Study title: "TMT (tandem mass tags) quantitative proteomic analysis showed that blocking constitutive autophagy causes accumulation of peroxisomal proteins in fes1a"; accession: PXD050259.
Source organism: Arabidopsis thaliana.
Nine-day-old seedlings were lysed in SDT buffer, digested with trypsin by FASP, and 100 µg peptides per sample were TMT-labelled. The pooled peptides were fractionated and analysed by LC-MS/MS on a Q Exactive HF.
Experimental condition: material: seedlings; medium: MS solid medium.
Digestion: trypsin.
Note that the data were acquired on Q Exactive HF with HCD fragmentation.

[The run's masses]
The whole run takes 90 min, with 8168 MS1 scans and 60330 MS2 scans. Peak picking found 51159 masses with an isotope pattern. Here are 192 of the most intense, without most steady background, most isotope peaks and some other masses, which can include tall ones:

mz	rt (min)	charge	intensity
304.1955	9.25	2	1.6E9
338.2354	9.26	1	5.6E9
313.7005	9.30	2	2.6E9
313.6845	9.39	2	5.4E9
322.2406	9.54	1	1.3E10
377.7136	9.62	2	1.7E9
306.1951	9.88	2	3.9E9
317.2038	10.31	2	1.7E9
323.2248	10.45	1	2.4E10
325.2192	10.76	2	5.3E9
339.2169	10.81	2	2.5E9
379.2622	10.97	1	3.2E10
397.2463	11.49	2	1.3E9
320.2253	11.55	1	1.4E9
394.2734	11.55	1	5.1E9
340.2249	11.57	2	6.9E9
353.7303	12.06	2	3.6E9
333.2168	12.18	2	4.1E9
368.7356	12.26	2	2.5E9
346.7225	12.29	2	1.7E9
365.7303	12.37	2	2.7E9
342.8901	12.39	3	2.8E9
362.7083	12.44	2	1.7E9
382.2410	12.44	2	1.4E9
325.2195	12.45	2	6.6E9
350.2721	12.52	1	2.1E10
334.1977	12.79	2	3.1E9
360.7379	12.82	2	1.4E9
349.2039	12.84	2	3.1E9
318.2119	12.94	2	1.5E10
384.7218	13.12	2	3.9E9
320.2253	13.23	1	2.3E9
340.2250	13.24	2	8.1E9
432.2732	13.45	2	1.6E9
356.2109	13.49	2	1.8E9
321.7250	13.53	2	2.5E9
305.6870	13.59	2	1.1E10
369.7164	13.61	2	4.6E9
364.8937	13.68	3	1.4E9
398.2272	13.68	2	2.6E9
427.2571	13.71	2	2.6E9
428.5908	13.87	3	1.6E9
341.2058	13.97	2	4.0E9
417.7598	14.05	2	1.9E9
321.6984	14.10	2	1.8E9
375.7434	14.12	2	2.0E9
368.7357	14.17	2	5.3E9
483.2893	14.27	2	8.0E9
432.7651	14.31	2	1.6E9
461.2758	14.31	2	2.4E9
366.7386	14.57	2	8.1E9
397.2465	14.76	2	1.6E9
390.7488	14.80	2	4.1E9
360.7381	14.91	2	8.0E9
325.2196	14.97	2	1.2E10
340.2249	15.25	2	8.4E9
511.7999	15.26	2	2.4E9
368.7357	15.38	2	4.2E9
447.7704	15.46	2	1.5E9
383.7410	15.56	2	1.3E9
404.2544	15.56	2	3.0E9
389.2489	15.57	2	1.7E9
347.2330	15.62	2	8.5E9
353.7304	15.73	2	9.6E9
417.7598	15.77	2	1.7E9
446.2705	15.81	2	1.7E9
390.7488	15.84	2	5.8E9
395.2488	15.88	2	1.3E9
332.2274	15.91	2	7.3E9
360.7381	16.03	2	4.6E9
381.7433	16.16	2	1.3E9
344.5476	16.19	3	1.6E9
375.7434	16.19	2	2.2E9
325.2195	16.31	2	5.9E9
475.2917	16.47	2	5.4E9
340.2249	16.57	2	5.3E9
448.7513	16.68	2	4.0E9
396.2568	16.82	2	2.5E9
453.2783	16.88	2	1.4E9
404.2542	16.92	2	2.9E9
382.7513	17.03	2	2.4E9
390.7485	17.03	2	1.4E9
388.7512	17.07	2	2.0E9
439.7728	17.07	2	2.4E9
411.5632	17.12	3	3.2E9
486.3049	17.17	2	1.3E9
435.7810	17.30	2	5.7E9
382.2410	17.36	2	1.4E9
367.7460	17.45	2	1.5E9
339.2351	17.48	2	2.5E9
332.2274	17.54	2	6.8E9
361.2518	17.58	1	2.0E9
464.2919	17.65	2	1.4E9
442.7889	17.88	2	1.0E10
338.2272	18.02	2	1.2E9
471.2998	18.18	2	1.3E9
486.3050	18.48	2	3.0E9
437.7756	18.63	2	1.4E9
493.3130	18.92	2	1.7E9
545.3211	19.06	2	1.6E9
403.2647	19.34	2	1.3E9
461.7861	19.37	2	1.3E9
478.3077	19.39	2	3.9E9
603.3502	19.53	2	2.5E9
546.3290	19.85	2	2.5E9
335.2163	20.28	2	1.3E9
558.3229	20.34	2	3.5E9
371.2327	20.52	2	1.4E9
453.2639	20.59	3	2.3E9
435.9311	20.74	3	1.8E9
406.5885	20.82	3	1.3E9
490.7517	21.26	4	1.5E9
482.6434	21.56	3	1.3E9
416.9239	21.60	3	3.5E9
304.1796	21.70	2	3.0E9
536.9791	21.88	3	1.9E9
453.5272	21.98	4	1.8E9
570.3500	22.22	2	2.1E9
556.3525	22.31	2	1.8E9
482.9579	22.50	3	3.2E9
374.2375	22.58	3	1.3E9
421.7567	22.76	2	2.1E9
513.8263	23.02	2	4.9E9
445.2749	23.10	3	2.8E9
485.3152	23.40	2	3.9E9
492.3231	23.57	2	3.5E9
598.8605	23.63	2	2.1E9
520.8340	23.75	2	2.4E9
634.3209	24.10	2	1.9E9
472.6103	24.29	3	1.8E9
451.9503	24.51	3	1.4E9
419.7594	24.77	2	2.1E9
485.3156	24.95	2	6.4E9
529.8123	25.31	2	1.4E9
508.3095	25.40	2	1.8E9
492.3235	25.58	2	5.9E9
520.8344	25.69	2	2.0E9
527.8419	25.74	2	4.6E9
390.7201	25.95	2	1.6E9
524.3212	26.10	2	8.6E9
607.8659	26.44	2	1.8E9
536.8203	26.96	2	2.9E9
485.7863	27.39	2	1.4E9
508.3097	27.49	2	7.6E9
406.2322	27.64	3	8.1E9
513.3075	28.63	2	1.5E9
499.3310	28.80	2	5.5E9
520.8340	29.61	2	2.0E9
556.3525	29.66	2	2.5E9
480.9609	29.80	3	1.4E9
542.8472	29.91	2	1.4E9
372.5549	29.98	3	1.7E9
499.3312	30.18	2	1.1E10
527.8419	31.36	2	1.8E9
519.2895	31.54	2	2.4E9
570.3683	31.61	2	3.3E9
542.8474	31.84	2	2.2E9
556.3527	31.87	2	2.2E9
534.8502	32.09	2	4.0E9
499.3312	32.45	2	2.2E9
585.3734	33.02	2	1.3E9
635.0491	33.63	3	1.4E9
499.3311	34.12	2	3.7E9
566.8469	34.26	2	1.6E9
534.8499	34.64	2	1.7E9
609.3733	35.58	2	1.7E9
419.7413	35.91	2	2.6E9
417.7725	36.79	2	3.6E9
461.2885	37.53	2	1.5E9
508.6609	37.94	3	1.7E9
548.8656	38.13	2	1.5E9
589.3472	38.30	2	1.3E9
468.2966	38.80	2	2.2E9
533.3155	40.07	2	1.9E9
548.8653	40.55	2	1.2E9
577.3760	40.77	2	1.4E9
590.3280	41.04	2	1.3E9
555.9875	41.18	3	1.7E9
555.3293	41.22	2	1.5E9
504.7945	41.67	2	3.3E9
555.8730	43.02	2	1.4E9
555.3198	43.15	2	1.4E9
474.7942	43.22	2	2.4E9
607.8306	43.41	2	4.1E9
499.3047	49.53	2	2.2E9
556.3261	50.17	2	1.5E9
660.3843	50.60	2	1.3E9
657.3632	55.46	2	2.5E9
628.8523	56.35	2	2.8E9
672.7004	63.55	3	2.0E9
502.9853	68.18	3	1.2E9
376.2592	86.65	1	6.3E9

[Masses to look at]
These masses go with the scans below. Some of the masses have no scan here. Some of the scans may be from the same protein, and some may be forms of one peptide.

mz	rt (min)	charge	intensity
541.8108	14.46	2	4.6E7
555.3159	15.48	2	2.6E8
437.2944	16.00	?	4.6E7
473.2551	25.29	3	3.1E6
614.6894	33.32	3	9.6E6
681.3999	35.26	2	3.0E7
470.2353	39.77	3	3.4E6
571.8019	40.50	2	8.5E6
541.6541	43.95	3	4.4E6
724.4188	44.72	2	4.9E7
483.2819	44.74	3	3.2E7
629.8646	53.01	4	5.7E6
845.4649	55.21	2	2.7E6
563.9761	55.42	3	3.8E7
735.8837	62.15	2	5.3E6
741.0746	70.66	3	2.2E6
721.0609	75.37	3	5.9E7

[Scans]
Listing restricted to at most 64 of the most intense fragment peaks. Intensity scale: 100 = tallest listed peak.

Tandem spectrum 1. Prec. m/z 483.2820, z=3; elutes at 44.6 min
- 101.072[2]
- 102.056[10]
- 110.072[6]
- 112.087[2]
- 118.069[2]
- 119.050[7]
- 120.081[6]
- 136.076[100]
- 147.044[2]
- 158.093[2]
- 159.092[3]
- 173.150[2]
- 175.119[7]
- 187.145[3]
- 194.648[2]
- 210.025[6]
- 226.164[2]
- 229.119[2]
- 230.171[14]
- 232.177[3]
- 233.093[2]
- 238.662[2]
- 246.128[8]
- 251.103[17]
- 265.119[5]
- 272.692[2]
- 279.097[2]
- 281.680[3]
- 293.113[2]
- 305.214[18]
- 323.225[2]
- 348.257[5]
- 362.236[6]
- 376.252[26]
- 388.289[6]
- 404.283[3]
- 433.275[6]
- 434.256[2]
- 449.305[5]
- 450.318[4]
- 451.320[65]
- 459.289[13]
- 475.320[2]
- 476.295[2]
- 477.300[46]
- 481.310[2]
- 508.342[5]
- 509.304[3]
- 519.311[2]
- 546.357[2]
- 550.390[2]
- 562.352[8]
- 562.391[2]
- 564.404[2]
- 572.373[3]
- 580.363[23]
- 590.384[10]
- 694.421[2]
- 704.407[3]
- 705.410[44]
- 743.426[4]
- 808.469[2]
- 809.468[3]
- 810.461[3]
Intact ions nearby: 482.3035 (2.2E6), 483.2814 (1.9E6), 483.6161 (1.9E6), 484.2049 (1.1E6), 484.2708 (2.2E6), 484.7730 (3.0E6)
First choice: [TMTpro]-ATIDYEK[TMTpro] - near certain, 99%
From: S-adenosylmethionine synthase 2 (SAM2, P17562)
Fragment annotation:
- 101.072[2] none
- 102.056[10] Imm-E
- 110.072[6] none
- 112.087[2] none
- 118.069[2] none
- 119.050[7] none
- 120.081[6] none
- 136.076[100] Imm-Y
- 147.044[2] none
- 158.093[2] none
- 159.092[3] none
- 173.150[2] none
- 175.119[7] none
- 187.145[3] none
- 194.648[2] none
- 210.025[6] none
- 226.164[2] y1++
- 229.119[2] ID internal
- 230.171[14] none
- 232.177[3] none
- 233.093[2] none
- 238.662[2] none
- 246.128[8] none
- 251.103[17] DY-CO internal
- 265.119[5] YE-CO internal
- 272.692[2] none
- 279.097[2] DY internal
- 281.680[3] y2-H2O++
- 293.113[2] YE internal
- 305.214[18] intact tag
- 323.225[2] none
- 348.257[5] a1
- 362.236[6] none
- 376.252[26] b1
- 388.289[6] none
- 404.283[3] none
- 433.275[6] none
- 434.256[2] none
- 449.305[5] a2
- 450.318[4] none
- 451.320[65] y1
- 459.289[13] b2-H2O
- 475.320[2] none
- 476.295[2] none
- 477.300[46] b2
- 481.310[2] none
- 508.342[5] none
- 509.304[3] none
- 519.311[2] none
- 546.357[2] none
- 550.390[2] none
- 562.352[8] y2-H2O
- 562.391[2] a3
- 564.404[2] none
- 572.373[3] b3-H2O
- 580.363[23] y2
- 590.384[10] b3
- 694.421[2] none
- 704.407[3] none
- 705.410[44] b4
- 743.426[4] y3
- 808.469[2] none
- 809.468[3] none
- 810.461[3] none

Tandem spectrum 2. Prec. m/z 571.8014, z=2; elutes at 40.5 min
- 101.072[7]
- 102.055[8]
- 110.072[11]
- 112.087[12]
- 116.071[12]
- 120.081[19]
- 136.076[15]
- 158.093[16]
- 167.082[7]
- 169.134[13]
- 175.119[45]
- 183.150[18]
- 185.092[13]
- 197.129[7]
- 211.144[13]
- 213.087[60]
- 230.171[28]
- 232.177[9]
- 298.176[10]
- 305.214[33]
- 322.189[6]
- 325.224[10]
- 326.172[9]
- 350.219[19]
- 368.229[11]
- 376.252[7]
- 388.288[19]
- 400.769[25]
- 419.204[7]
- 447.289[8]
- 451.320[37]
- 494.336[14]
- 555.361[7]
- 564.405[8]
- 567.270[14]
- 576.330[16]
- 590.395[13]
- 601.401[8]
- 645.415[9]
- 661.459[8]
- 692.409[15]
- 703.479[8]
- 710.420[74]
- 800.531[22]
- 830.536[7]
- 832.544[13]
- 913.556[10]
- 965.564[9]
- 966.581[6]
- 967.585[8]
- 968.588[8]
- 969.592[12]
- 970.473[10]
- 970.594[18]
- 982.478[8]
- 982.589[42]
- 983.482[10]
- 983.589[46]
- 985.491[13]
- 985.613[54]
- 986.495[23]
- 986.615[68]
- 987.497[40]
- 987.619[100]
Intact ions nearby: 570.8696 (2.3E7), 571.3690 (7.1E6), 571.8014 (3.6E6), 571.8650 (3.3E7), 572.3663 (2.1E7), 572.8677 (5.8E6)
First choice: [TMTpro]-AAEMNFR - very likely, 90%
From: Ribonuclease II, chloroplastic/mitochondrial (RNR1, Q6NQJ6)
Fragment annotation:
- 101.072[7] none
- 102.055[8] Imm-E
- 110.072[11] none
- 112.087[12] Imm-R-NH3
- 116.071[12] none
- 120.081[19] Imm-F
- 136.076[15] none
- 158.093[16] y1-NH3
- 167.082[7] none
- 169.134[13] none
- 175.119[45] y1
- 183.150[18] none
- 185.092[13] none
- 197.129[7] none
- 211.144[13] none
- 213.087[60] none
- 230.171[28] none
- 232.177[9] none
- 298.176[10] none
- 305.214[33] intact tag
- 322.189[6] y2
- 325.224[10] none
- 326.172[9] none
- 350.219[19] none
- 368.229[11] none
- 376.252[7] b1
- 388.288[19] none
- 400.769[25] none
- 419.204[7] y3-NH3
- 447.289[8] b2
- 451.320[37] none
- 494.336[14] none
- 555.361[7] none
- 564.405[8] none
- 567.270[14] y4
- 576.330[16] b3
- 590.395[13] none
- 601.401[8] none
- 645.415[9] none
- 661.459[8] none
- 692.409[15] none
- 703.479[8] none
- 710.420[74] none
- 800.531[22] none
- 830.536[7] none
- 832.544[13] none
- 913.556[10] none
- 965.564[9] none
- 966.581[6] none
- 967.585[8] none
- 968.588[8] none
- 969.592[12] none
- 970.473[10] none
- 970.594[18] none
- 982.478[8] none
- 982.589[42] none
- 983.482[10] none
- 983.589[46] none
- 985.491[13] none
- 985.613[54] none
- 986.495[23] none
- 986.615[68] none
- 987.497[40] none
- 987.619[100] none

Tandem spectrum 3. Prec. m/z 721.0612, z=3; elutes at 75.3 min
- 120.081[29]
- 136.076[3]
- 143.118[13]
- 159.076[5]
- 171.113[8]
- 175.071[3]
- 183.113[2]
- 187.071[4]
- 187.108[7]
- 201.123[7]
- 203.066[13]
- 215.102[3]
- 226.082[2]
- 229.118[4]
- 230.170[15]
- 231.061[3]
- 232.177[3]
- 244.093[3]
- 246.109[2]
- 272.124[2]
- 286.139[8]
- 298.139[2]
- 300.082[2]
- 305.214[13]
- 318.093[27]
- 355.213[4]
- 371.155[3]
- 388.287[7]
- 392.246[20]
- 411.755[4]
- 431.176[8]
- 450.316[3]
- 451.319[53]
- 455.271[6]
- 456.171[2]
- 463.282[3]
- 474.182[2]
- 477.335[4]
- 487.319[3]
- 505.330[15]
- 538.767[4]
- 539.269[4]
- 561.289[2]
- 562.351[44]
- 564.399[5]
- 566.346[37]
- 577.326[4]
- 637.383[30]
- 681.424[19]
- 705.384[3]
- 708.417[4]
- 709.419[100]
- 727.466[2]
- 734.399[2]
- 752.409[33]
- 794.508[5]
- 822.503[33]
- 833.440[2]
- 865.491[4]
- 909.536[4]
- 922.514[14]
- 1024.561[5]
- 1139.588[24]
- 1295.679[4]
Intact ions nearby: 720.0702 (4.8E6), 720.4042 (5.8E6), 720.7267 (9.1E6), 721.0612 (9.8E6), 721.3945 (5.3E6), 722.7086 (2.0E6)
First choice: [TMTpro]-SIGFISDDVGLDADK[TMTpro] at M+1 - near certain, 99%
From: S-adenosylmethionine synthase 2 (SAM2, P17562)
Fragment annotation:
- 120.081[29] Imm-F
- 136.076[3] none
- 143.118[13] IG-CO internal
- 159.076[5] DA-CO internal
- 171.113[8] IG internal
- 175.071[3] SD-CO internal
- 183.113[2] IS-H2O internal
- 187.071[4] DA internal
- 187.108[7] DV-CO internal
- 201.123[7] IS internal
- 203.066[13] SD internal
- 215.102[3] DV internal
- 226.082[2] none
- 229.118[4] LD internal
- 230.170[15] none
- 231.061[3] DD internal
- 232.177[3] none
- 244.093[3] none
- 246.109[2] none
- 272.124[2] DVG internal
- 286.139[8] GLD internal
- 298.139[2] none
- 300.082[2] SDD-H2O internal
- 305.214[13] intact tag
- 318.093[27] SDD internal
- 355.213[4] none
- 371.155[3] none
- 388.287[7] none
- 392.246[20] b1
- 411.755[4] none
- 431.176[8] ISDD internal
- 450.316[3] none
- 451.319[53] y1
- 455.271[6] none
- 456.171[2] none
- 463.282[3] none
- 474.182[2] none
- 477.335[4] a2
- 487.319[3] b2-H2O
- 505.330[15] b2
- 538.767[4] none
- 539.269[4] none
- 561.289[2] none
- 562.351[44] b3
- 564.399[5] none
- 566.346[37] y2
- 577.326[4] none
- 637.383[30] y3
- 681.424[19] a4
- 705.384[3] none
- 708.417[4] none
- 709.419[100] b4
- 727.466[2] none
- 734.399[2] y4-H2O
- 752.409[33] y4
- 794.508[5] a5
- 822.503[33] b5
- 833.440[2] none
- 865.491[4] y5
- 909.536[4] b6
- 922.514[14] y6
- 1024.561[5] b7
- 1139.588[24] b8
- 1295.679[4] b10

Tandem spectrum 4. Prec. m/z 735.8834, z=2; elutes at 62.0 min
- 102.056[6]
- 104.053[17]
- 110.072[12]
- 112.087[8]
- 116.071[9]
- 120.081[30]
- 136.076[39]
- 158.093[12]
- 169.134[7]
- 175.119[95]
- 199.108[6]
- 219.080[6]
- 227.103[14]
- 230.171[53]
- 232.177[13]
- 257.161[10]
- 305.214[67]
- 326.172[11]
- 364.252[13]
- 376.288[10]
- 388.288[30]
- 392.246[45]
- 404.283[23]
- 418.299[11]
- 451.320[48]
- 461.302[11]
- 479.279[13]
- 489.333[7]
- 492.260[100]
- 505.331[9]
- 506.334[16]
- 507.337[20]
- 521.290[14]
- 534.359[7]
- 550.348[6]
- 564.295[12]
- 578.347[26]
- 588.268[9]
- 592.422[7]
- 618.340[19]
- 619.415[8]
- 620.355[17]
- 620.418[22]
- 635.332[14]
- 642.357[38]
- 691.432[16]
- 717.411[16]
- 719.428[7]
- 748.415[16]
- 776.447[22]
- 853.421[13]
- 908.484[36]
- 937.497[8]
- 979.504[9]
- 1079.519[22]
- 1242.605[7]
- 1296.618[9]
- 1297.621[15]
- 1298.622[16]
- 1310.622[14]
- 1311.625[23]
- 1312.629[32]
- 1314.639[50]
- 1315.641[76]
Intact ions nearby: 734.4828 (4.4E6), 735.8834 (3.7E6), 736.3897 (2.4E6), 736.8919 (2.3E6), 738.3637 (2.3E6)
First choice: [TMTpro]-SPEVFDSMVR - near certain, 99%
From: IAA-amino acid hydrolase ILR1-like 1 (ILL1, P54969)
Fragment annotation:
- 102.056[6] Imm-E
- 104.053[17] Imm-M
- 110.072[12] none
- 112.087[8] Imm-R-NH3
- 116.071[9] none
- 120.081[30] Imm-F
- 136.076[39] none
- 158.093[12] y1-NH3
- 169.134[7] none
- 175.119[95] y1
- 199.108[6] none
- 219.080[6] none
- 227.103[14] none
- 230.171[53] none
- 232.177[13] none
- 257.161[10] y2-NH3
- 305.214[67] intact tag
- 326.172[11] PEV internal
- 364.252[13] a1
- 376.288[10] none
- 388.288[30] none
- 392.246[45] b1
- 404.283[23] none
- 418.299[11] none
- 451.320[48] none
- 461.302[11] a2
- 479.279[13] none
- 489.333[7] none
- 492.260[100] y4
- 505.331[9] none
- 506.334[16] none
- 507.337[20] none
- 521.290[14] none
- 534.359[7] none
- 550.348[6] none
- 564.295[12] none
- 578.347[26] none
- 588.268[9] PEVFD internal
- 592.422[7] none
- 618.340[19] b3
- 619.415[8] none
- 620.355[17] none
- 620.418[22] none
- 635.332[14] none
- 642.357[38] none
- 691.432[16] none
- 717.411[16] b4
- 719.428[7] none
- 748.415[16] none
- 776.447[22] none
- 853.421[13] y7
- 908.484[36] none
- 937.497[8] none
- 979.504[9] b6
- 1079.519[22] y9
- 1242.605[7] none
- 1296.618[9] none
- 1297.621[15] none
- 1298.622[16] none
- 1310.622[14] none
- 1311.625[23] none
- 1312.629[32] none
- 1314.639[50] none
- 1315.641[76] none
Probable co-eluting peptide: [TMTpro]-SGDAIFSSIDR (2+, m/z 736.39): b3 564.30, b4 635.33, b5 748.42, y8 908.48

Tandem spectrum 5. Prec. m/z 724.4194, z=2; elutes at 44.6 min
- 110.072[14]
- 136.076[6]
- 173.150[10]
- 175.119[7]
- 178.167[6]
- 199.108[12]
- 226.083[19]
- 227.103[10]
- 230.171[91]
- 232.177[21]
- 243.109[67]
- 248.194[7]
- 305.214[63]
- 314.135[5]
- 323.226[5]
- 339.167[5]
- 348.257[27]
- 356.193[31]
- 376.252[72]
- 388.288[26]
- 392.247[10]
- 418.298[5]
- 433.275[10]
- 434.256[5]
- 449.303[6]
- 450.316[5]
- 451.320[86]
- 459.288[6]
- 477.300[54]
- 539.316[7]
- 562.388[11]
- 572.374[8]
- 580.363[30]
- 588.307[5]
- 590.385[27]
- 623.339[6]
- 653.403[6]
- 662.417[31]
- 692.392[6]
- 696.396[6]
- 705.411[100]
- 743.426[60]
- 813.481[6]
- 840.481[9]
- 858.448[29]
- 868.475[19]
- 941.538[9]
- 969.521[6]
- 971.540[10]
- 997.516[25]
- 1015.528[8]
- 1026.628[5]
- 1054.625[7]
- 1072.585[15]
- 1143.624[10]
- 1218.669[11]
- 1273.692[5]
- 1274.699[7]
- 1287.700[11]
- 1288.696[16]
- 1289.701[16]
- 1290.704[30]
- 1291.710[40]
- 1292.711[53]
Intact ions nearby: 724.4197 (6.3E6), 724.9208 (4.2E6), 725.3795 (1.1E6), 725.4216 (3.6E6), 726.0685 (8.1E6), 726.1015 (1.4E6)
The same neutral mass as scan 1, at another charge and at about the same time. Recurring here: scan 1's b1, b2, b3, b4, y1, y2 and y3.
First choice: [TMTpro]-ATIDYEK[TMTpro] - near certain, 99%
From: S-adenosylmethionine synthase 2 (SAM2, P17562)
Fragment annotation:
- 110.072[14] none
- 136.076[6] Imm-Y
- 173.150[10] none
- 175.119[7] none
- 178.167[6] none
- 199.108[12] none
- 226.083[19] none
- 227.103[10] none
- 230.171[91] none
- 232.177[21] none
- 243.109[67] none
- 248.194[7] none
- 305.214[63] intact tag
- 314.135[5] none
- 323.226[5] none
- 339.167[5] none
- 348.257[27] a1
- 356.193[31] none
- 376.252[72] b1
- 388.288[26] none
- 392.247[10] none
- 418.298[5] none
- 433.275[10] none
- 434.256[5] none
- 449.303[6] a2
- 450.316[5] none
- 451.320[86] y1
- 459.288[6] b2-H2O
- 477.300[54] b2
- 539.316[7] none
- 562.388[11] a3
- 572.374[8] b3-H2O
- 580.363[30] y2
- 588.307[5] none
- 590.385[27] b3
- 623.339[6] none
- 653.403[6] none
- 662.417[31] none
- 692.392[6] none
- 696.396[6] none
- 705.411[100] b4
- 743.426[60] y3
- 813.481[6] none
- 840.481[9] a5
- 858.448[29] y4
- 868.475[19] b5
- 941.538[9] none
- 969.521[6] a6
- 971.540[10] y5
- 997.516[25] b6
- 1015.528[8] none
- 1026.628[5] none
- 1054.625[7] none
- 1072.585[15] y6
- 1143.624[10] none
- 1218.669[11] none
- 1273.692[5] none
- 1274.699[7] none
- 1287.700[11] none
- 1288.696[16] none
- 1289.701[16] none
- 1290.704[30] none
- 1291.710[40] none
- 1292.711[53] none

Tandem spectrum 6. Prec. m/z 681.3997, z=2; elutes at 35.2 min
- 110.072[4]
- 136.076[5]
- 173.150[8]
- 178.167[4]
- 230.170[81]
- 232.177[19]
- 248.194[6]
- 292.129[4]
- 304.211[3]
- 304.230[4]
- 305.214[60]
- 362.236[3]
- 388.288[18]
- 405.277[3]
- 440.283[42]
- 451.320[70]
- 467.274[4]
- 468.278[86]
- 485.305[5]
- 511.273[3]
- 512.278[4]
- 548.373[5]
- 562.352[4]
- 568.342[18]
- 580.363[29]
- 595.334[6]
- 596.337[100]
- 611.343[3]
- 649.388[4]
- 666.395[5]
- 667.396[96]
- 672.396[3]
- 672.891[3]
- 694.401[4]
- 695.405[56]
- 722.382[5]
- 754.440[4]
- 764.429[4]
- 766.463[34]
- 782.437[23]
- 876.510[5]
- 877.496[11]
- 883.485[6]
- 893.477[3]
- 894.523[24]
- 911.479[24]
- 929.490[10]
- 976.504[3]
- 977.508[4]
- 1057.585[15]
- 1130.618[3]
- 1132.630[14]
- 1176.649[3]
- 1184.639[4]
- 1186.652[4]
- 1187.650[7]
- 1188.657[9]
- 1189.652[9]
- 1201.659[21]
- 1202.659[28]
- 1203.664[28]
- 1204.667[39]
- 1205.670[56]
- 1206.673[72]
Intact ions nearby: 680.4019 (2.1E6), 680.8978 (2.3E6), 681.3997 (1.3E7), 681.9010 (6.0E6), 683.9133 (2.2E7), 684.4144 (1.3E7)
First choice: no reliable match

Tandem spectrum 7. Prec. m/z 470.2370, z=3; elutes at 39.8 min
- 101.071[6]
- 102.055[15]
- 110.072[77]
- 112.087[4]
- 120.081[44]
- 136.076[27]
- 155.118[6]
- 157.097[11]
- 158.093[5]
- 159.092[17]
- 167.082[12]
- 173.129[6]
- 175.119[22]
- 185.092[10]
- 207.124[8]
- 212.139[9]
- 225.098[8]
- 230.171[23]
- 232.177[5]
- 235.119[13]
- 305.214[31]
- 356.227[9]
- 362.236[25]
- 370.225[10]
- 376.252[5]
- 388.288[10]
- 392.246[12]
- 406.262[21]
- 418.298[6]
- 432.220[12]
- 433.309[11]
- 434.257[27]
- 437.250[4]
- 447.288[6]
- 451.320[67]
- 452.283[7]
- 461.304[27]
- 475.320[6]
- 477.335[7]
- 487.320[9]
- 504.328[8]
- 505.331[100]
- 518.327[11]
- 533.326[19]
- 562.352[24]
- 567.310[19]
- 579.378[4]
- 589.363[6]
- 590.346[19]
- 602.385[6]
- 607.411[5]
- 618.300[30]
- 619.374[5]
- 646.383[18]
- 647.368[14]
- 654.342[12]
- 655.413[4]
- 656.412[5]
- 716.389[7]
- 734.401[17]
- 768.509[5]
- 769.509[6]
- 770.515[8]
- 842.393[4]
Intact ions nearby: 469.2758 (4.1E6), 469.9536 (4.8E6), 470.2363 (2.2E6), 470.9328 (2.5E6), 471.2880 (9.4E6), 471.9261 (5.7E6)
First choice: [TMTpro]-FDSHWQER - near certain, 99%
From: Serrate RNA effector molecule (SE, Q9ZVD0)
Fragment annotation:
- 101.071[6] Imm-Q
- 102.055[15] Imm-E
- 110.072[77] Imm-H
- 112.087[4] Imm-R-NH3
- 120.081[44] Imm-F
- 136.076[27] none
- 155.118[6] none
- 157.097[11] none
- 158.093[5] y1-NH3
- 159.092[17] Imm-W
- 167.082[12] none
- 173.129[6] none
- 175.119[22] y1
- 185.092[10] none
- 207.124[8] none
- 212.139[9] none
- 225.098[8] none
- 230.171[23] none
- 232.177[5] none
- 235.119[13] none
- 305.214[31] intact tag
- 356.227[9] none
- 362.236[25] none
- 370.225[10] none
- 376.252[5] none
- 388.288[10] none
- 392.246[12] none
- 406.262[21] none
- 418.298[6] none
- 432.220[12] y3
- 433.309[11] none
- 434.257[27] none
- 437.250[4] none
- 447.288[6] none
- 451.320[67] none
- 452.283[7] b1
- 461.304[27] none
- 475.320[6] none
- 477.335[7] none
- 487.320[9] none
- 504.328[8] none
- 505.331[100] none
- 518.327[11] none
- 533.326[19] none
- 562.352[24] none
- 567.310[19] b2
- 579.378[4] none
- 589.363[6] none
- 590.346[19] none
- 602.385[6] none
- 607.411[5] none
- 618.300[30] y4
- 619.374[5] none
- 646.383[18] none
- 647.368[14] none
- 654.342[12] b3
- 655.413[4] none
- 656.412[5] none
- 716.389[7] none
- 734.401[17] none
- 768.509[5] none
- 769.509[6] none
- 770.515[8] none
- 842.393[4] y6

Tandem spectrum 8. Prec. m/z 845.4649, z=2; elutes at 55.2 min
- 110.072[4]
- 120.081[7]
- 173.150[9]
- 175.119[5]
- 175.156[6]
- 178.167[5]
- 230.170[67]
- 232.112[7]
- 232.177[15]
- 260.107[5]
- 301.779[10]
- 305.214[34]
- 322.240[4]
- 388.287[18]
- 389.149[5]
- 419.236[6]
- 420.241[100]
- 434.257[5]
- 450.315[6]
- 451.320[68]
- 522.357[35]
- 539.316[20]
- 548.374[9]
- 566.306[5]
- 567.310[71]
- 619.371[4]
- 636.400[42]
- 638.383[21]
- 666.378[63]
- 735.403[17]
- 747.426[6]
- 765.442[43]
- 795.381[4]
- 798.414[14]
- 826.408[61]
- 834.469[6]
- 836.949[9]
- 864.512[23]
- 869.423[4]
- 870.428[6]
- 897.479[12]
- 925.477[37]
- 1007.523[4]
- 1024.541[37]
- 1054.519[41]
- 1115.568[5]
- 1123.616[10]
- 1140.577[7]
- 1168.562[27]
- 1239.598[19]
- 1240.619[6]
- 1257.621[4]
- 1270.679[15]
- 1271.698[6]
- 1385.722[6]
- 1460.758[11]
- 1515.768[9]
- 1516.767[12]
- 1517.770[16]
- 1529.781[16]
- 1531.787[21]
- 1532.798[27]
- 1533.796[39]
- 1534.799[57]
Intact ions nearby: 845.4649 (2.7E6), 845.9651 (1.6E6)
First choice: [TMTpro]-DFVC[Carbamidomethyl]VENAK[TMTpro] - near certain, 99%
From: glucose-6-phosphate 1-epimerase (At5g66530, Q9FJY6)
Fragment annotation:
- 110.072[4] none
- 120.081[7] Imm-F
- 173.150[9] none
- 175.119[5] none
- 175.156[6] none
- 178.167[5] none
- 230.170[67] none
- 232.112[7] VC[Carbamidomethyl]-CO internal
- 232.177[15] none
- 260.107[5] VC[Carbamidomethyl] internal
- 301.779[10] none
- 305.214[34] intact tag
- 322.240[4] none
- 388.287[18] none
- 389.149[5] C[Carbamidomethyl]VE internal
- 419.236[6] none
- 420.241[100] b1
- 434.257[5] none
- 450.315[6] none
- 451.320[68] y1
- 522.357[35] y2
- 539.316[20] a2
- 548.374[9] none
- 566.306[5] none
- 567.310[71] b2
- 619.371[4] y3-NH3
- 636.400[42] y3
- 638.383[21] a3
- 666.378[63] b3
- 735.403[17] none
- 747.426[6] y4-H2O
- 765.442[43] y4
- 795.381[4] none
- 798.414[14] a4
- 826.408[61] b4
- 834.469[6] none
- 836.949[9] precursor-NH3++
- 864.512[23] y5
- 869.423[4] none
- 870.428[6] none
- 897.479[12] a5
- 925.477[37] b5
- 1007.523[4] y6-NH3
- 1024.541[37] y6
- 1054.519[41] b6
- 1115.568[5] none
- 1123.616[10] y7
- 1140.577[7] none
- 1168.562[27] b7
- 1239.598[19] b8
- 1240.619[6] none
- 1257.621[4] none
- 1270.679[15] y8
- 1271.698[6] none
- 1385.722[6] none
- 1460.758[11] none
- 1515.768[9] none
- 1516.767[12] none
- 1517.770[16] none
- 1529.781[16] none
- 1531.787[21] none
- 1532.798[27] none
- 1533.796[39] none
- 1534.799[57] none

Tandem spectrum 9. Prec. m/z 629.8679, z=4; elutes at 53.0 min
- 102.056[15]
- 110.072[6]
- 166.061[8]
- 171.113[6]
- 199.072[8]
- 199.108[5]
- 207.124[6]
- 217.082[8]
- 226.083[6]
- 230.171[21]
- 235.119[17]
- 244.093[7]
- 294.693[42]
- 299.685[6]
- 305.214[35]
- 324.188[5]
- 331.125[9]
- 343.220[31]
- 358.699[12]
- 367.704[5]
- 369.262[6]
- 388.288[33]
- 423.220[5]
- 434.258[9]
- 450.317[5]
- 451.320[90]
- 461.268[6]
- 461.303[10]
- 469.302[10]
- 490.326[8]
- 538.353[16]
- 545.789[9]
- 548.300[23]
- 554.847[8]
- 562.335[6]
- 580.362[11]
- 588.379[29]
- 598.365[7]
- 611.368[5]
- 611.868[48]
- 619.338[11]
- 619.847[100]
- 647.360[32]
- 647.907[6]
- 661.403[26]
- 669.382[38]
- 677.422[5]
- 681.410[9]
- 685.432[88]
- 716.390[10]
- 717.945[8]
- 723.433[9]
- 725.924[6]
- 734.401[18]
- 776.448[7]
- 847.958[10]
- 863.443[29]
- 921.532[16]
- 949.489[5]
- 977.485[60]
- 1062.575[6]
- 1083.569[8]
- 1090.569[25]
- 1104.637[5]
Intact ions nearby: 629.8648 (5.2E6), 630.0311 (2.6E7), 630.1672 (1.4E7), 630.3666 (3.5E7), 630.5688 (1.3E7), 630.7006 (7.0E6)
First choice: [TMTpro]-K[TMTpro]IEENVLQGSETEK[TMTpro] - near certain, 99%
From: Serrate RNA effector molecule (SE, Q9ZVD0)
Fragment annotation:
- 102.056[15] Imm-E
- 110.072[6] none
- 166.061[8] none
- 171.113[6] none
- 199.072[8] none
- 199.108[5] none
- 207.124[6] none
- 217.082[8] none
- 226.083[6] none
- 230.171[21] none
- 235.119[17] none
- 244.093[7] none
- 294.693[42] none
- 299.685[6] none
- 305.214[35] intact tag
- 324.188[5] none
- 331.125[9] none
- 343.220[31] none
- 358.699[12] none
- 367.704[5] none
- 369.262[6] b1++
- 388.288[33] none
- 423.220[5] none
- 434.258[9] none
- 450.317[5] none
- 451.320[90] y1
- 461.268[6] none
- 461.303[10] none
- 469.302[10] none
- 490.326[8] b3++
- 538.353[16] none
- 545.789[9] none
- 548.300[23] none
- 554.847[8] b4++
- 562.335[6] none
- 580.362[11] y2
- 588.379[29] none
- 598.365[7] none
- 611.368[5] none
- 611.868[48] b5++
- 619.338[11] none
- 619.847[100] none
- 647.360[32] none
- 647.907[6] none
- 661.403[26] b6++
- 669.382[38] none
- 677.422[5] none
- 681.410[9] y3
- 685.432[88] none
- 716.390[10] none
- 717.945[8] b7++
- 723.433[9] none
- 725.924[6] none
- 734.401[18] none
- 776.448[7] none
- 847.958[10] none
- 863.443[29] none
- 921.532[16] none
- 949.489[5] none
- 977.485[60] none
- 1062.575[6] none
- 1083.569[8] none
- 1090.569[25] none
- 1104.637[5] none
Probable co-eluting peptide: [TMTpro]-ENVSENLIPHK[TMTpro] (3+, m/z 630.03): b2 548.30, y2 588.38, y3 685.43, b4 734.40, b5 863.44, b6 977.49, b7 1090.57

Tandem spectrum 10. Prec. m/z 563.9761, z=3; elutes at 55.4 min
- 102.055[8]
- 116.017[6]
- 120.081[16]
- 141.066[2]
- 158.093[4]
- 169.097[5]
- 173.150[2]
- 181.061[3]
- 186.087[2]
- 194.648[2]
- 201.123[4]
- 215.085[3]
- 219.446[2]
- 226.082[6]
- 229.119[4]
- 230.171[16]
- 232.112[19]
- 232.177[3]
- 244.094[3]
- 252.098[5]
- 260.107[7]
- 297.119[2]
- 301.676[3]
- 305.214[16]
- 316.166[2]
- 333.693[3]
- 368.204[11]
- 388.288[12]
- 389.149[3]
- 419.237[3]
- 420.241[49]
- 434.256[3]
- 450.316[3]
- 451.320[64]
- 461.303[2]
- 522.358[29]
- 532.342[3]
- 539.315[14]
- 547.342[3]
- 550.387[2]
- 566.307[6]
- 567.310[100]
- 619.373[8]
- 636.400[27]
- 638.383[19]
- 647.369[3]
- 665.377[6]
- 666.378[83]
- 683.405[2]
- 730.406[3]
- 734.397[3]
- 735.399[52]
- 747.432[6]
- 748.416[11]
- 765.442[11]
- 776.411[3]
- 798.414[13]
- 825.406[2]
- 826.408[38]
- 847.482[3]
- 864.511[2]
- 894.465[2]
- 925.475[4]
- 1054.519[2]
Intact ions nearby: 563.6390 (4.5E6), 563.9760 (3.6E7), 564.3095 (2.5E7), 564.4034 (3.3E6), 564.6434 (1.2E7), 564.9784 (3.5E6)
The same neutral mass as scan 8, in a different charge state and at about the same time. Shared peaks include scan 8's b4, b5, b6, y1, y2, y3, y4 and y5.
First choice: [TMTpro]-DFVC[Carbamidomethyl]VENAK[TMTpro] - near certain, 99%
From: glucose-6-phosphate 1-epimerase (At5g66530, Q9FJY6)
Fragment annotation:
- 102.055[8] Imm-E
- 116.017[6] none
- 120.081[16] Imm-F
- 141.066[2] none
- 158.093[4] NA-CO internal
- 169.097[5] none
- 173.150[2] none
- 181.061[3] none
- 186.087[2] NA internal
- 194.648[2] none
- 201.123[4] VE-CO internal
- 215.085[3] none
- 219.446[2] none
- 226.082[6] EN-H2O internal
- 229.119[4] VE internal
- 230.171[16] none
- 232.112[19] VC[Carbamidomethyl]-CO internal
- 232.177[3] none
- 244.094[3] EN internal
- 252.098[5] none
- 260.107[7] VC[Carbamidomethyl] internal
- 297.119[2] none
- 301.676[3] none
- 305.214[16] intact tag
- 316.166[2] none
- 333.693[3] none
- 368.204[11] none
- 388.288[12] none
- 389.149[3] C[Carbamidomethyl]VE internal
- 419.237[3] none
- 420.241[49] b1
- 434.256[3] none
- 450.316[3] none
- 451.320[64] y1
- 461.303[2] none
- 522.358[29] y2
- 532.342[3] none
- 539.315[14] a2
- 547.342[3] none
- 550.387[2] none
- 566.307[6] none
- 567.310[100] b2
- 619.373[8] y3-NH3
- 636.400[27] y3
- 638.383[19] a3
- 647.369[3] none
- 665.377[6] none
- 666.378[83] b3
- 683.405[2] none
- 730.406[3] none
- 734.397[3] none
- 735.399[52] none
- 747.432[6] y4-H2O
- 748.416[11] y4-NH3
- 765.442[11] y4
- 776.411[3] none
- 798.414[13] a4
- 825.406[2] none
- 826.408[38] b4
- 847.482[3] y5-NH3
- 864.511[2] y5
- 894.465[2] none
- 925.475[4] b5
- 1054.519[2] b6

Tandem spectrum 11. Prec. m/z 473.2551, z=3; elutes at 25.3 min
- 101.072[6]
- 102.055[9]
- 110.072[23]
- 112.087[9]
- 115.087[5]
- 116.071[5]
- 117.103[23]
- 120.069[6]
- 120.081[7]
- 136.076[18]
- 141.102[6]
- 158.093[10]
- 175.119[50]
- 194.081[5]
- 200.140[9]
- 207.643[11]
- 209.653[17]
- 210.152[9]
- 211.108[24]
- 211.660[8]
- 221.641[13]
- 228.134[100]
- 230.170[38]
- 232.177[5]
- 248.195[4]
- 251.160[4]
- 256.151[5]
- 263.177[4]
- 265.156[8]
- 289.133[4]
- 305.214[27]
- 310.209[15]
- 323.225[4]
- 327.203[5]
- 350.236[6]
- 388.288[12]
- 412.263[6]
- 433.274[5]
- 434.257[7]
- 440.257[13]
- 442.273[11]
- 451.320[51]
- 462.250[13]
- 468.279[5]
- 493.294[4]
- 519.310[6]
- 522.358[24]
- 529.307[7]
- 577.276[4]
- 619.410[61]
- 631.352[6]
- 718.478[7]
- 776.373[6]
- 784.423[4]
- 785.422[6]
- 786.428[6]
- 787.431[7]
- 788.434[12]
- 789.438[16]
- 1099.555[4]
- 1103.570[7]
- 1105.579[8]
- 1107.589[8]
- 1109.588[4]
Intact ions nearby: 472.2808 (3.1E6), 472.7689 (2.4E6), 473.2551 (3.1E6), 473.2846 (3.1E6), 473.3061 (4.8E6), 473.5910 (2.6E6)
First choice: [TMTpro]-HSLAQDGVMR - likely, 80%; else something unlisted - long shot, 20%
From: hypothetical protein (At1g51580, A0A178WDD2), if the peptide is right
Fragment annotation:
- 101.072[6] Imm-Q
- 102.055[9] none
- 110.072[23] Imm-H
- 112.087[9] Imm-R-NH3
- 115.087[5] none
- 116.071[5] none
- 117.103[23] none
- 120.069[6] none
- 120.081[7] none
- 136.076[18] none
- 141.102[6] none
- 158.093[10] y1-NH3
- 175.119[50] y1
- 194.081[5] none
- 200.140[9] none
- 207.643[11] none
- 209.653[17] none
- 210.152[9] none
- 211.108[24] none
- 211.660[8] none
- 221.641[13] b1++
- 228.134[100] none
- 230.170[38] none
- 232.177[5] none
- 248.195[4] none
- 251.160[4] none
- 256.151[5] b2-H2O++
- 263.177[4] none
- 265.156[8] b2++
- 289.133[4] y2-NH3
- 305.214[27] intact tag
- 310.209[15] none
- 323.225[4] none
- 327.203[5] none
- 350.236[6] none
- 388.288[12] none
- 412.263[6] none
- 433.274[5] none
- 434.257[7] none
- 440.257[13] none
- 442.273[11] b1
- 451.320[51] none
- 462.250[13] y4
- 468.279[5] none
- 493.294[4] none
- 519.310[6] none
- 522.358[24] none
- 529.307[7] b2
- 577.276[4] y5
- 619.410[61] none
- 631.352[6] none
- 718.478[7] none
- 776.373[6] y7
- 784.423[4] none
- 785.422[6] none
- 786.428[6] none
- 787.431[7] none
- 788.434[12] none
- 789.438[16] none
- 1099.555[4] none
- 1103.570[7] none
- 1105.579[8] none
- 1107.589[8] none
- 1109.588[4] none

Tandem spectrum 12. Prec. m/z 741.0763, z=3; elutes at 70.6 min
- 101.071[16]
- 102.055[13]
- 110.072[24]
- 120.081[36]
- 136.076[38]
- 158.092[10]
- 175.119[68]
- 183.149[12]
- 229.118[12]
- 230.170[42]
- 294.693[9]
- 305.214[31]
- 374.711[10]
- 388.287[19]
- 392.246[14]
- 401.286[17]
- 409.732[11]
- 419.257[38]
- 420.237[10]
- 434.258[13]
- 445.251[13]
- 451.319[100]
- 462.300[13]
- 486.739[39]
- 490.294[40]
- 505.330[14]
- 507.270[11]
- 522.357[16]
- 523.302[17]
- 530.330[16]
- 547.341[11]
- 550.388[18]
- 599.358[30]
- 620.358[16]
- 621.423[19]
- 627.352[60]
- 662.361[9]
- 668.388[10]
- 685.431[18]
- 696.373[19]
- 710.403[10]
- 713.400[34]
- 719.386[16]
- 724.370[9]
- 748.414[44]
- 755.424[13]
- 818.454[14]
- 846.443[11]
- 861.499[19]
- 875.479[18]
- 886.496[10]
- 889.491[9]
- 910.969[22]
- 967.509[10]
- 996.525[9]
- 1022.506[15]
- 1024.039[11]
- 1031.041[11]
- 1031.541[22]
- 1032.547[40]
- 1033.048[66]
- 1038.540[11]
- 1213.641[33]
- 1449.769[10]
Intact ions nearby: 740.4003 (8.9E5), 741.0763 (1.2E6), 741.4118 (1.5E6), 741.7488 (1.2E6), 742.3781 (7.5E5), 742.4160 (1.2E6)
First choice: [TMTpro]-SIYSPRPTEQVEELLR - near certain, 99%
From: Ribonuclease II, chloroplastic/mitochondrial (RNR1, Q6NQJ6)
Fragment annotation:
- 101.071[16] Imm-Q
- 102.055[13] Imm-E
- 110.072[24] none
- 120.081[36] none
- 136.076[38] Imm-Y
- 158.092[10] y1-NH3
- 175.119[68] y1
- 183.149[12] none
- 229.118[12] none
- 230.170[42] none
- 294.693[9] none
- 305.214[31] intact tag
- 374.711[10] none
- 388.287[19] none
- 392.246[14] b1
- 401.286[17] y3
- 409.732[11] none
- 419.257[38] none
- 420.237[10] none
- 434.258[13] none
- 445.251[13] none
- 451.319[100] none
- 462.300[13] none
- 486.739[39] none
- 490.294[40] none
- 505.330[14] b2
- 507.270[11] none
- 522.357[16] none
- 523.302[17] none
- 530.330[16] y4
- 547.341[11] none
- 550.388[18] none
- 599.358[30] none
- 620.358[16] none
- 621.423[19] none
- 627.352[60] none
- 662.361[9] none
- 668.388[10] b3
- 685.431[18] none
- 696.373[19] none
- 710.403[10] none
- 713.400[34] none
- 719.386[16] none
- 724.370[9] none
- 748.414[44] none
- 755.424[13] b4
- 818.454[14] none
- 846.443[11] b12++
- 861.499[19] none
- 875.479[18] none
- 886.496[10] y7
- 889.491[9] none
- 910.969[22] b13++
- 967.509[10] b14++
- 996.525[9] none
- 1022.506[15] none
- 1024.039[11] none
- 1031.041[11] none
- 1031.541[22] none
- 1032.547[40] none
- 1033.048[66] none
- 1038.540[11] none
- 1213.641[33] y10
- 1449.769[10] y12-NH3

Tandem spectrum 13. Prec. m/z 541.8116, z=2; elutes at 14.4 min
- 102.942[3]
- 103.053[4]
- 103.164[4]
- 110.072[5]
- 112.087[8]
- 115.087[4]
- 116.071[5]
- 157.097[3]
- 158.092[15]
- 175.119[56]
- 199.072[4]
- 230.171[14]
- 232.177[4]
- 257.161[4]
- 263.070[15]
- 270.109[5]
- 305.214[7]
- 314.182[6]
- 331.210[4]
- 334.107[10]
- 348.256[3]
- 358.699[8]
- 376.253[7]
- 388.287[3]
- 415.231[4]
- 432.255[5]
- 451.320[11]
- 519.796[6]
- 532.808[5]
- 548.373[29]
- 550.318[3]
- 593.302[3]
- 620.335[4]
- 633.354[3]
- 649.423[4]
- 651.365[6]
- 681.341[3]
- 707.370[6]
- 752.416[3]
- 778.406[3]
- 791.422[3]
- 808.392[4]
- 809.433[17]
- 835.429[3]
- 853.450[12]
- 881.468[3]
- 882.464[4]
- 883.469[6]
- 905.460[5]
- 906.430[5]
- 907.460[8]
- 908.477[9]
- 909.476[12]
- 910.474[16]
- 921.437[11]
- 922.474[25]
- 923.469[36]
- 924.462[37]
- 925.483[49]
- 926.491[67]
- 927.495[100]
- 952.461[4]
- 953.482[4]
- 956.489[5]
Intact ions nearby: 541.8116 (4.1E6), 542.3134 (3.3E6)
First choice: [TMTpro]-ASSTTGVR - near certain, 99%
From: glucose-6-phosphate 1-epimerase (At5g66530, Q9FJY6)
Fragment annotation:
- 102.942[3] none
- 103.053[4] none
- 103.164[4] none
- 110.072[5] none
- 112.087[8] Imm-R-NH3
- 115.087[4] none
- 116.071[5] none
- 157.097[3] none
- 158.092[15] y1-NH3
- 175.119[56] y1
- 199.072[4] none
- 230.171[14] none
- 232.177[4] none
- 257.161[4] y2-NH3
- 263.070[15] none
- 270.109[5] none
- 305.214[7] intact tag
- 314.182[6] y3-NH3
- 331.210[4] y3
- 334.107[10] none
- 348.256[3] a1
- 358.699[8] none
- 376.253[7] b1
- 388.287[3] none
- 415.231[4] y4-NH3
- 432.255[5] y4
- 451.320[11] none
- 519.796[6] none
- 532.808[5] precursor-H2O++
- 548.373[29] none
- 550.318[3] b3
- 593.302[3] none
- 620.335[4] y6
- 633.354[3] b4-H2O
- 649.423[4] none
- 651.365[6] b4
- 681.341[3] none
- 707.370[6] y7
- 752.416[3] b5
- 778.406[3] none
- 791.422[3] b6-H2O
- 808.392[4] none
- 809.433[17] b6
- 835.429[3] none
- 853.450[12] none
- 881.468[3] none
- 882.464[4] none
- 883.469[6] none
- 905.460[5] none
- 906.430[5] none
- 907.460[8] none
- 908.477[9] none
- 909.476[12] none
- 910.474[16] none
- 921.437[11] none
- 922.474[25] none
- 923.469[36] none
- 924.462[37] none
- 925.483[49] none
- 926.491[67] none
- 927.495[100] none
- 952.461[4] none
- 953.482[4] none
- 956.489[5] none

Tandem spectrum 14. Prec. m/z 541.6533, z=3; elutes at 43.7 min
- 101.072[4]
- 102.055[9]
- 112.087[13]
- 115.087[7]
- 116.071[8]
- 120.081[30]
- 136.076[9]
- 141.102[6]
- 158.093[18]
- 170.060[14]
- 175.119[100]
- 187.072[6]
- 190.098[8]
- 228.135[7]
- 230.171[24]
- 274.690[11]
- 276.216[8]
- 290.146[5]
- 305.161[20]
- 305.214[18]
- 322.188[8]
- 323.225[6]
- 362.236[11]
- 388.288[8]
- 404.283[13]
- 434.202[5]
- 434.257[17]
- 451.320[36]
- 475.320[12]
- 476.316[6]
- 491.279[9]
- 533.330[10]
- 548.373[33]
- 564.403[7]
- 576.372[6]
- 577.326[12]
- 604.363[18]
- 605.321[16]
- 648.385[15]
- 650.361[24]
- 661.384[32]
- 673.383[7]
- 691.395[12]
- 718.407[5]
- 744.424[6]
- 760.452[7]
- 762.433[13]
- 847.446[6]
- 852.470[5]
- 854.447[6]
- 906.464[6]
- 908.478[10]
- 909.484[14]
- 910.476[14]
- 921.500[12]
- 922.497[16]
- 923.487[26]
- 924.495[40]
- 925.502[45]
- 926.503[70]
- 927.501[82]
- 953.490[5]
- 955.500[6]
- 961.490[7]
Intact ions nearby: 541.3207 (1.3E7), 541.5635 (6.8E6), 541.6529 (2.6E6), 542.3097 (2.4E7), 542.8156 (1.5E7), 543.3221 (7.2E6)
First choice: [TMTpro]-VAEGEGNLPK[TMTpro] at M+1 - near certain, 99%
From: glucose-6-phosphate 1-epimerase (At5g66530, Q9FJY6)
Fragment annotation:
- 101.072[4] none
- 102.055[9] Imm-E
- 112.087[13] none
- 115.087[7] none
- 116.071[8] none
- 120.081[30] none
- 136.076[9] none
- 141.102[6] none
- 158.093[18] none
- 170.060[14] none
- 175.119[100] none
- 187.072[6] none
- 190.098[8] none
- 228.135[7] none
- 230.171[24] none
- 274.690[11] y2++
- 276.216[8] none
- 290.146[5] none
- 305.161[20] none
- 305.214[18] intact tag
- 322.188[8] none
- 323.225[6] none
- 362.236[11] none
- 388.288[8] none
- 404.283[13] b1
- 434.202[5] none
- 434.257[17] none
- 451.320[36] y1
- 475.320[12] b2
- 476.316[6] none
- 491.279[9] none
- 533.330[10] none
- 548.373[33] y2
- 564.403[7] none
- 576.372[6] a3
- 577.326[12] none
- 604.363[18] b3
- 605.321[16] none
- 648.385[15] none
- 650.361[24] none
- 661.384[32] b4
- 673.383[7] none
- 691.395[12] none
- 718.407[5] none
- 744.424[6] none
- 760.452[7] none
- 762.433[13] none
- 847.446[6] b6
- 852.470[5] none
- 854.447[6] none
- 906.464[6] none
- 908.478[10] none
- 909.484[14] none
- 910.476[14] none
- 921.500[12] none
- 922.497[16] none
- 923.487[26] none
- 924.495[40] none
- 925.502[45] none
- 926.503[70] none
- 927.501[82] none
- 953.490[5] none
- 955.500[6] none
- 961.490[7] b7

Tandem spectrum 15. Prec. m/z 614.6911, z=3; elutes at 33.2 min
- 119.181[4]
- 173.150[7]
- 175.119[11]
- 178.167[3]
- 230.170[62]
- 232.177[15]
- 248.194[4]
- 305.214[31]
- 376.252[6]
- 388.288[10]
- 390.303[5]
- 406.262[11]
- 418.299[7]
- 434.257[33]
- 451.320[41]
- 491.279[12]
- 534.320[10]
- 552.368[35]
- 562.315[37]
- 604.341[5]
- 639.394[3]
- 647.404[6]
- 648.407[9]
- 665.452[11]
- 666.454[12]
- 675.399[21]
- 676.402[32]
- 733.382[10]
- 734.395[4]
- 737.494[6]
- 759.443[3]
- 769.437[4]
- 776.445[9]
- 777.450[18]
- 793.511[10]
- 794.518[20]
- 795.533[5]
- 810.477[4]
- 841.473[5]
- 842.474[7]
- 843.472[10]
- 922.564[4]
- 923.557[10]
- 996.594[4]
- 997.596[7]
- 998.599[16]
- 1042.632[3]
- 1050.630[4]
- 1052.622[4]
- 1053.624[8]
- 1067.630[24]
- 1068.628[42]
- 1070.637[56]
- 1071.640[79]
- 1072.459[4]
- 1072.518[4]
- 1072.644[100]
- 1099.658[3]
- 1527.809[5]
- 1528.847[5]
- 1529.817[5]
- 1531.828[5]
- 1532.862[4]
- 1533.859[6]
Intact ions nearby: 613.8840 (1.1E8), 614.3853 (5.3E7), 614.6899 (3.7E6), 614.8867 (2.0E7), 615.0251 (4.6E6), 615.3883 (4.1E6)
First choice: [TMTpro]-ASVK[TMTpro]DETLSQR - very likely, 90%
From: Protein CHLORORESPIRATORY REDUCTION 41, chloroplastic (CRR41, Q9C685)
Fragment annotation:
- 119.181[4] none
- 173.150[7] none
- 175.119[11] y1
- 178.167[3] none
- 230.170[62] none
- 232.177[15] none
- 248.194[4] none
- 305.214[31] intact tag
- 376.252[6] b1
- 388.288[10] none
- 390.303[5] none
- 406.262[11] none
- 418.299[7] none
- 434.257[33] none
- 451.320[41] none
- 491.279[12] none
- 534.320[10] none
- 552.368[35] none
- 562.315[37] none
- 604.341[5] y5
- 639.394[3] none
- 647.404[6] none
- 648.407[9] none
- 665.452[11] none
- 666.454[12] none
- 675.399[21] none
- 676.402[32] none
- 733.382[10] y6
- 734.395[4] none
- 737.494[6] none
- 759.443[3] none
- 769.437[4] none
- 776.445[9] none
- 777.450[18] none
- 793.511[10] none
- 794.518[20] none
- 795.533[5] none
- 810.477[4] none
- 841.473[5] none
- 842.474[7] none
- 843.472[10] none
- 922.564[4] none
- 923.557[10] none
- 996.594[4] none
- 997.596[7] none
- 998.599[16] none
- 1042.632[3] none
- 1050.630[4] none
- 1052.622[4] none
- 1053.624[8] none
- 1067.630[24] none
- 1068.628[42] none
- 1070.637[56] none
- 1071.640[79] none
- 1072.459[4] none
- 1072.518[4] none
- 1072.644[100] none
- 1099.658[3] none
- 1527.809[5] none
- 1528.847[5] none
- 1529.817[5] none
- 1531.828[5] none
- 1532.862[4] none
- 1533.859[6] none

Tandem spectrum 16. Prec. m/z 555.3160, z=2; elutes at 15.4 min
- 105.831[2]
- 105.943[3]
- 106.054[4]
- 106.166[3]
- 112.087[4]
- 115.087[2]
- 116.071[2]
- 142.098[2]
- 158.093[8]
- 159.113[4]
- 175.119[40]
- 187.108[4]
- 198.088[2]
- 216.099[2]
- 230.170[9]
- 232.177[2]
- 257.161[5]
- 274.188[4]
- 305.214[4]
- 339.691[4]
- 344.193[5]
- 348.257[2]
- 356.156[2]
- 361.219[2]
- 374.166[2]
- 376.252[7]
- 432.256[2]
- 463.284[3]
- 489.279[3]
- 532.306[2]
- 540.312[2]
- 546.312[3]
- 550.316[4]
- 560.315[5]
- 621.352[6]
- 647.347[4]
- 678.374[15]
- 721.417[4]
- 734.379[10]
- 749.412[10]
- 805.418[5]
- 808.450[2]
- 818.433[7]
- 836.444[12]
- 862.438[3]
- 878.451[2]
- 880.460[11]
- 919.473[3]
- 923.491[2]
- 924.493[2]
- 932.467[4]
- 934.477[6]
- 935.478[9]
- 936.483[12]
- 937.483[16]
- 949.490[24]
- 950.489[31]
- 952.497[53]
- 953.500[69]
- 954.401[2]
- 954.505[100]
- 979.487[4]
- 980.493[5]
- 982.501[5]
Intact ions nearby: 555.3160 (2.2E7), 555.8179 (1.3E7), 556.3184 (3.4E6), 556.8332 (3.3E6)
First choice: [TMTpro]-ASSAGASVR - near certain, 99%
From: glucose-6-phosphate 1-epimerase (At5g66530, Q9FJY6)
Fragment annotation:
- 105.831[2] none
- 105.943[3] none
- 106.054[4] none
- 106.166[3] none
- 112.087[4] Imm-R-NH3
- 115.087[2] none
- 116.071[2] none
- 142.098[2] none
- 158.093[8] y1-NH3
- 159.113[4] none
- 175.119[40] y1
- 187.108[4] none
- 198.088[2] SAG-H2O internal
- 216.099[2] SAG internal
- 230.170[9] none
- 232.177[2] none
- 257.161[5] y2-NH3
- 274.188[4] y2
- 305.214[4] intact tag
- 339.691[4] none
- 344.193[5] y3-NH3
- 348.257[2] a1
- 356.156[2] none
- 361.219[2] y3
- 374.166[2] none
- 376.252[7] b1
- 432.256[2] y4
- 463.284[3] b2
- 489.279[3] y5
- 532.306[2] b3-H2O
- 540.312[2] none
- 546.312[3] precursor-H2O++
- 550.316[4] b3
- 560.315[5] y6
- 621.352[6] b4
- 647.347[4] y7
- 678.374[15] b5
- 721.417[4] a6
- 734.379[10] y8
- 749.412[10] b6
- 805.418[5] none
- 808.450[2] a7
- 818.433[7] b7-H2O
- 836.444[12] b7
- 862.438[3] none
- 878.451[2] none
- 880.460[11] none
- 919.473[3] none
- 923.491[2] none
- 924.493[2] none
- 932.467[4] none
- 934.477[6] none
- 935.478[9] none
- 936.483[12] none
- 937.483[16] none
- 949.490[24] none
- 950.489[31] none
- 952.497[53] none
- 953.500[69] none
- 954.401[2] none
- 954.505[100] none
- 979.487[4] none
- 980.493[5] none
- 982.501[5] none

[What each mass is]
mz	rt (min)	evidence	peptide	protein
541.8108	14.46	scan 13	[TMTpro]-ASSTTGVR	glucose-6-phosphate 1-epimerase (Q9FJY6)
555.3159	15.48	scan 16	[TMTpro]-ASSAGASVR	glucose-6-phosphate 1-epimerase (Q9FJY6)
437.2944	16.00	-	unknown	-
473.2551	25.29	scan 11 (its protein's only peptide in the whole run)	[TMTpro]-HSLAQDGVMR (uncertain)	hypothetical protein (A0A178WDD2), if the peptide is right (rests on one peptide)
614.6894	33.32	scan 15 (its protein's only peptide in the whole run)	[TMTpro]-ASVK[TMTpro]DETLSQR	CRR41 (rests on one peptide)
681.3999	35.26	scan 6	unknown	-
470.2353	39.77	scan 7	[TMTpro]-FDSHWQER	SE
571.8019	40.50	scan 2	[TMTpro]-AAEMNFR	RNR1
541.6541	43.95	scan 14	[TMTpro]-VAEGEGNLPK[TMTpro] at M+1	glucose-6-phosphate 1-epimerase (Q9FJY6)
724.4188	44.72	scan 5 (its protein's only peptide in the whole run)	[TMTpro]-ATIDYEK[TMTpro]	SAM2 (rests on one peptide)
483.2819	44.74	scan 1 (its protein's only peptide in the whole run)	[TMTpro]-ATIDYEK[TMTpro]	SAM2 (rests on one peptide)
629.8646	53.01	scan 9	[TMTpro]-K[TMTpro]IEENVLQGSETEK[TMTpro]	SE
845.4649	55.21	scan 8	[TMTpro]-DFVC[Carbamidomethyl]VENAK[TMTpro]	glucose-6-phosphate 1-epimerase (Q9FJY6)
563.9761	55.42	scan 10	[TMTpro]-DFVC[Carbamidomethyl]VENAK[TMTpro]	glucose-6-phosphate 1-epimerase (Q9FJY6)
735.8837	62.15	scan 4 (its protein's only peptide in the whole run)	[TMTpro]-SPEVFDSMVR	ILL1 (rests on one peptide)
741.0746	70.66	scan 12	[TMTpro]-SIYSPRPTEQVEELLR	RNR1
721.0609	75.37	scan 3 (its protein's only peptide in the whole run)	[TMTpro]-SIGFISDDVGLDADK[TMTpro] at M+1	SAM2 (rests on one peptide)

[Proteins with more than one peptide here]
- Scans 1, 3 and 5: 2 peptides of S-adenosylmethionine synthase 2 (SAM2, P17562). These scans cover residues 61-67 and 75-89 of its 393 residues.
- Scans 2 and 12: 2 peptides of Ribonuclease II, chloroplastic/mitochondrial (RNR1, Q6NQJ6). These scans cover residues 252-267 and 651-657 of its 803 residues.
- Scans 7 and 9: 2 peptides of Serrate RNA effector molecule (SE, Q9ZVD0). These scans cover residues 358-371 and 451-458 of its 720 residues.
- Scans 8, 10, 13, 14 and 16: 4 peptides of glucose-6-phosphate 1-epimerase (At5g66530, Q9FJY6). These scans cover residues 30-47, 191-199 and 278-286 of its 307 residues.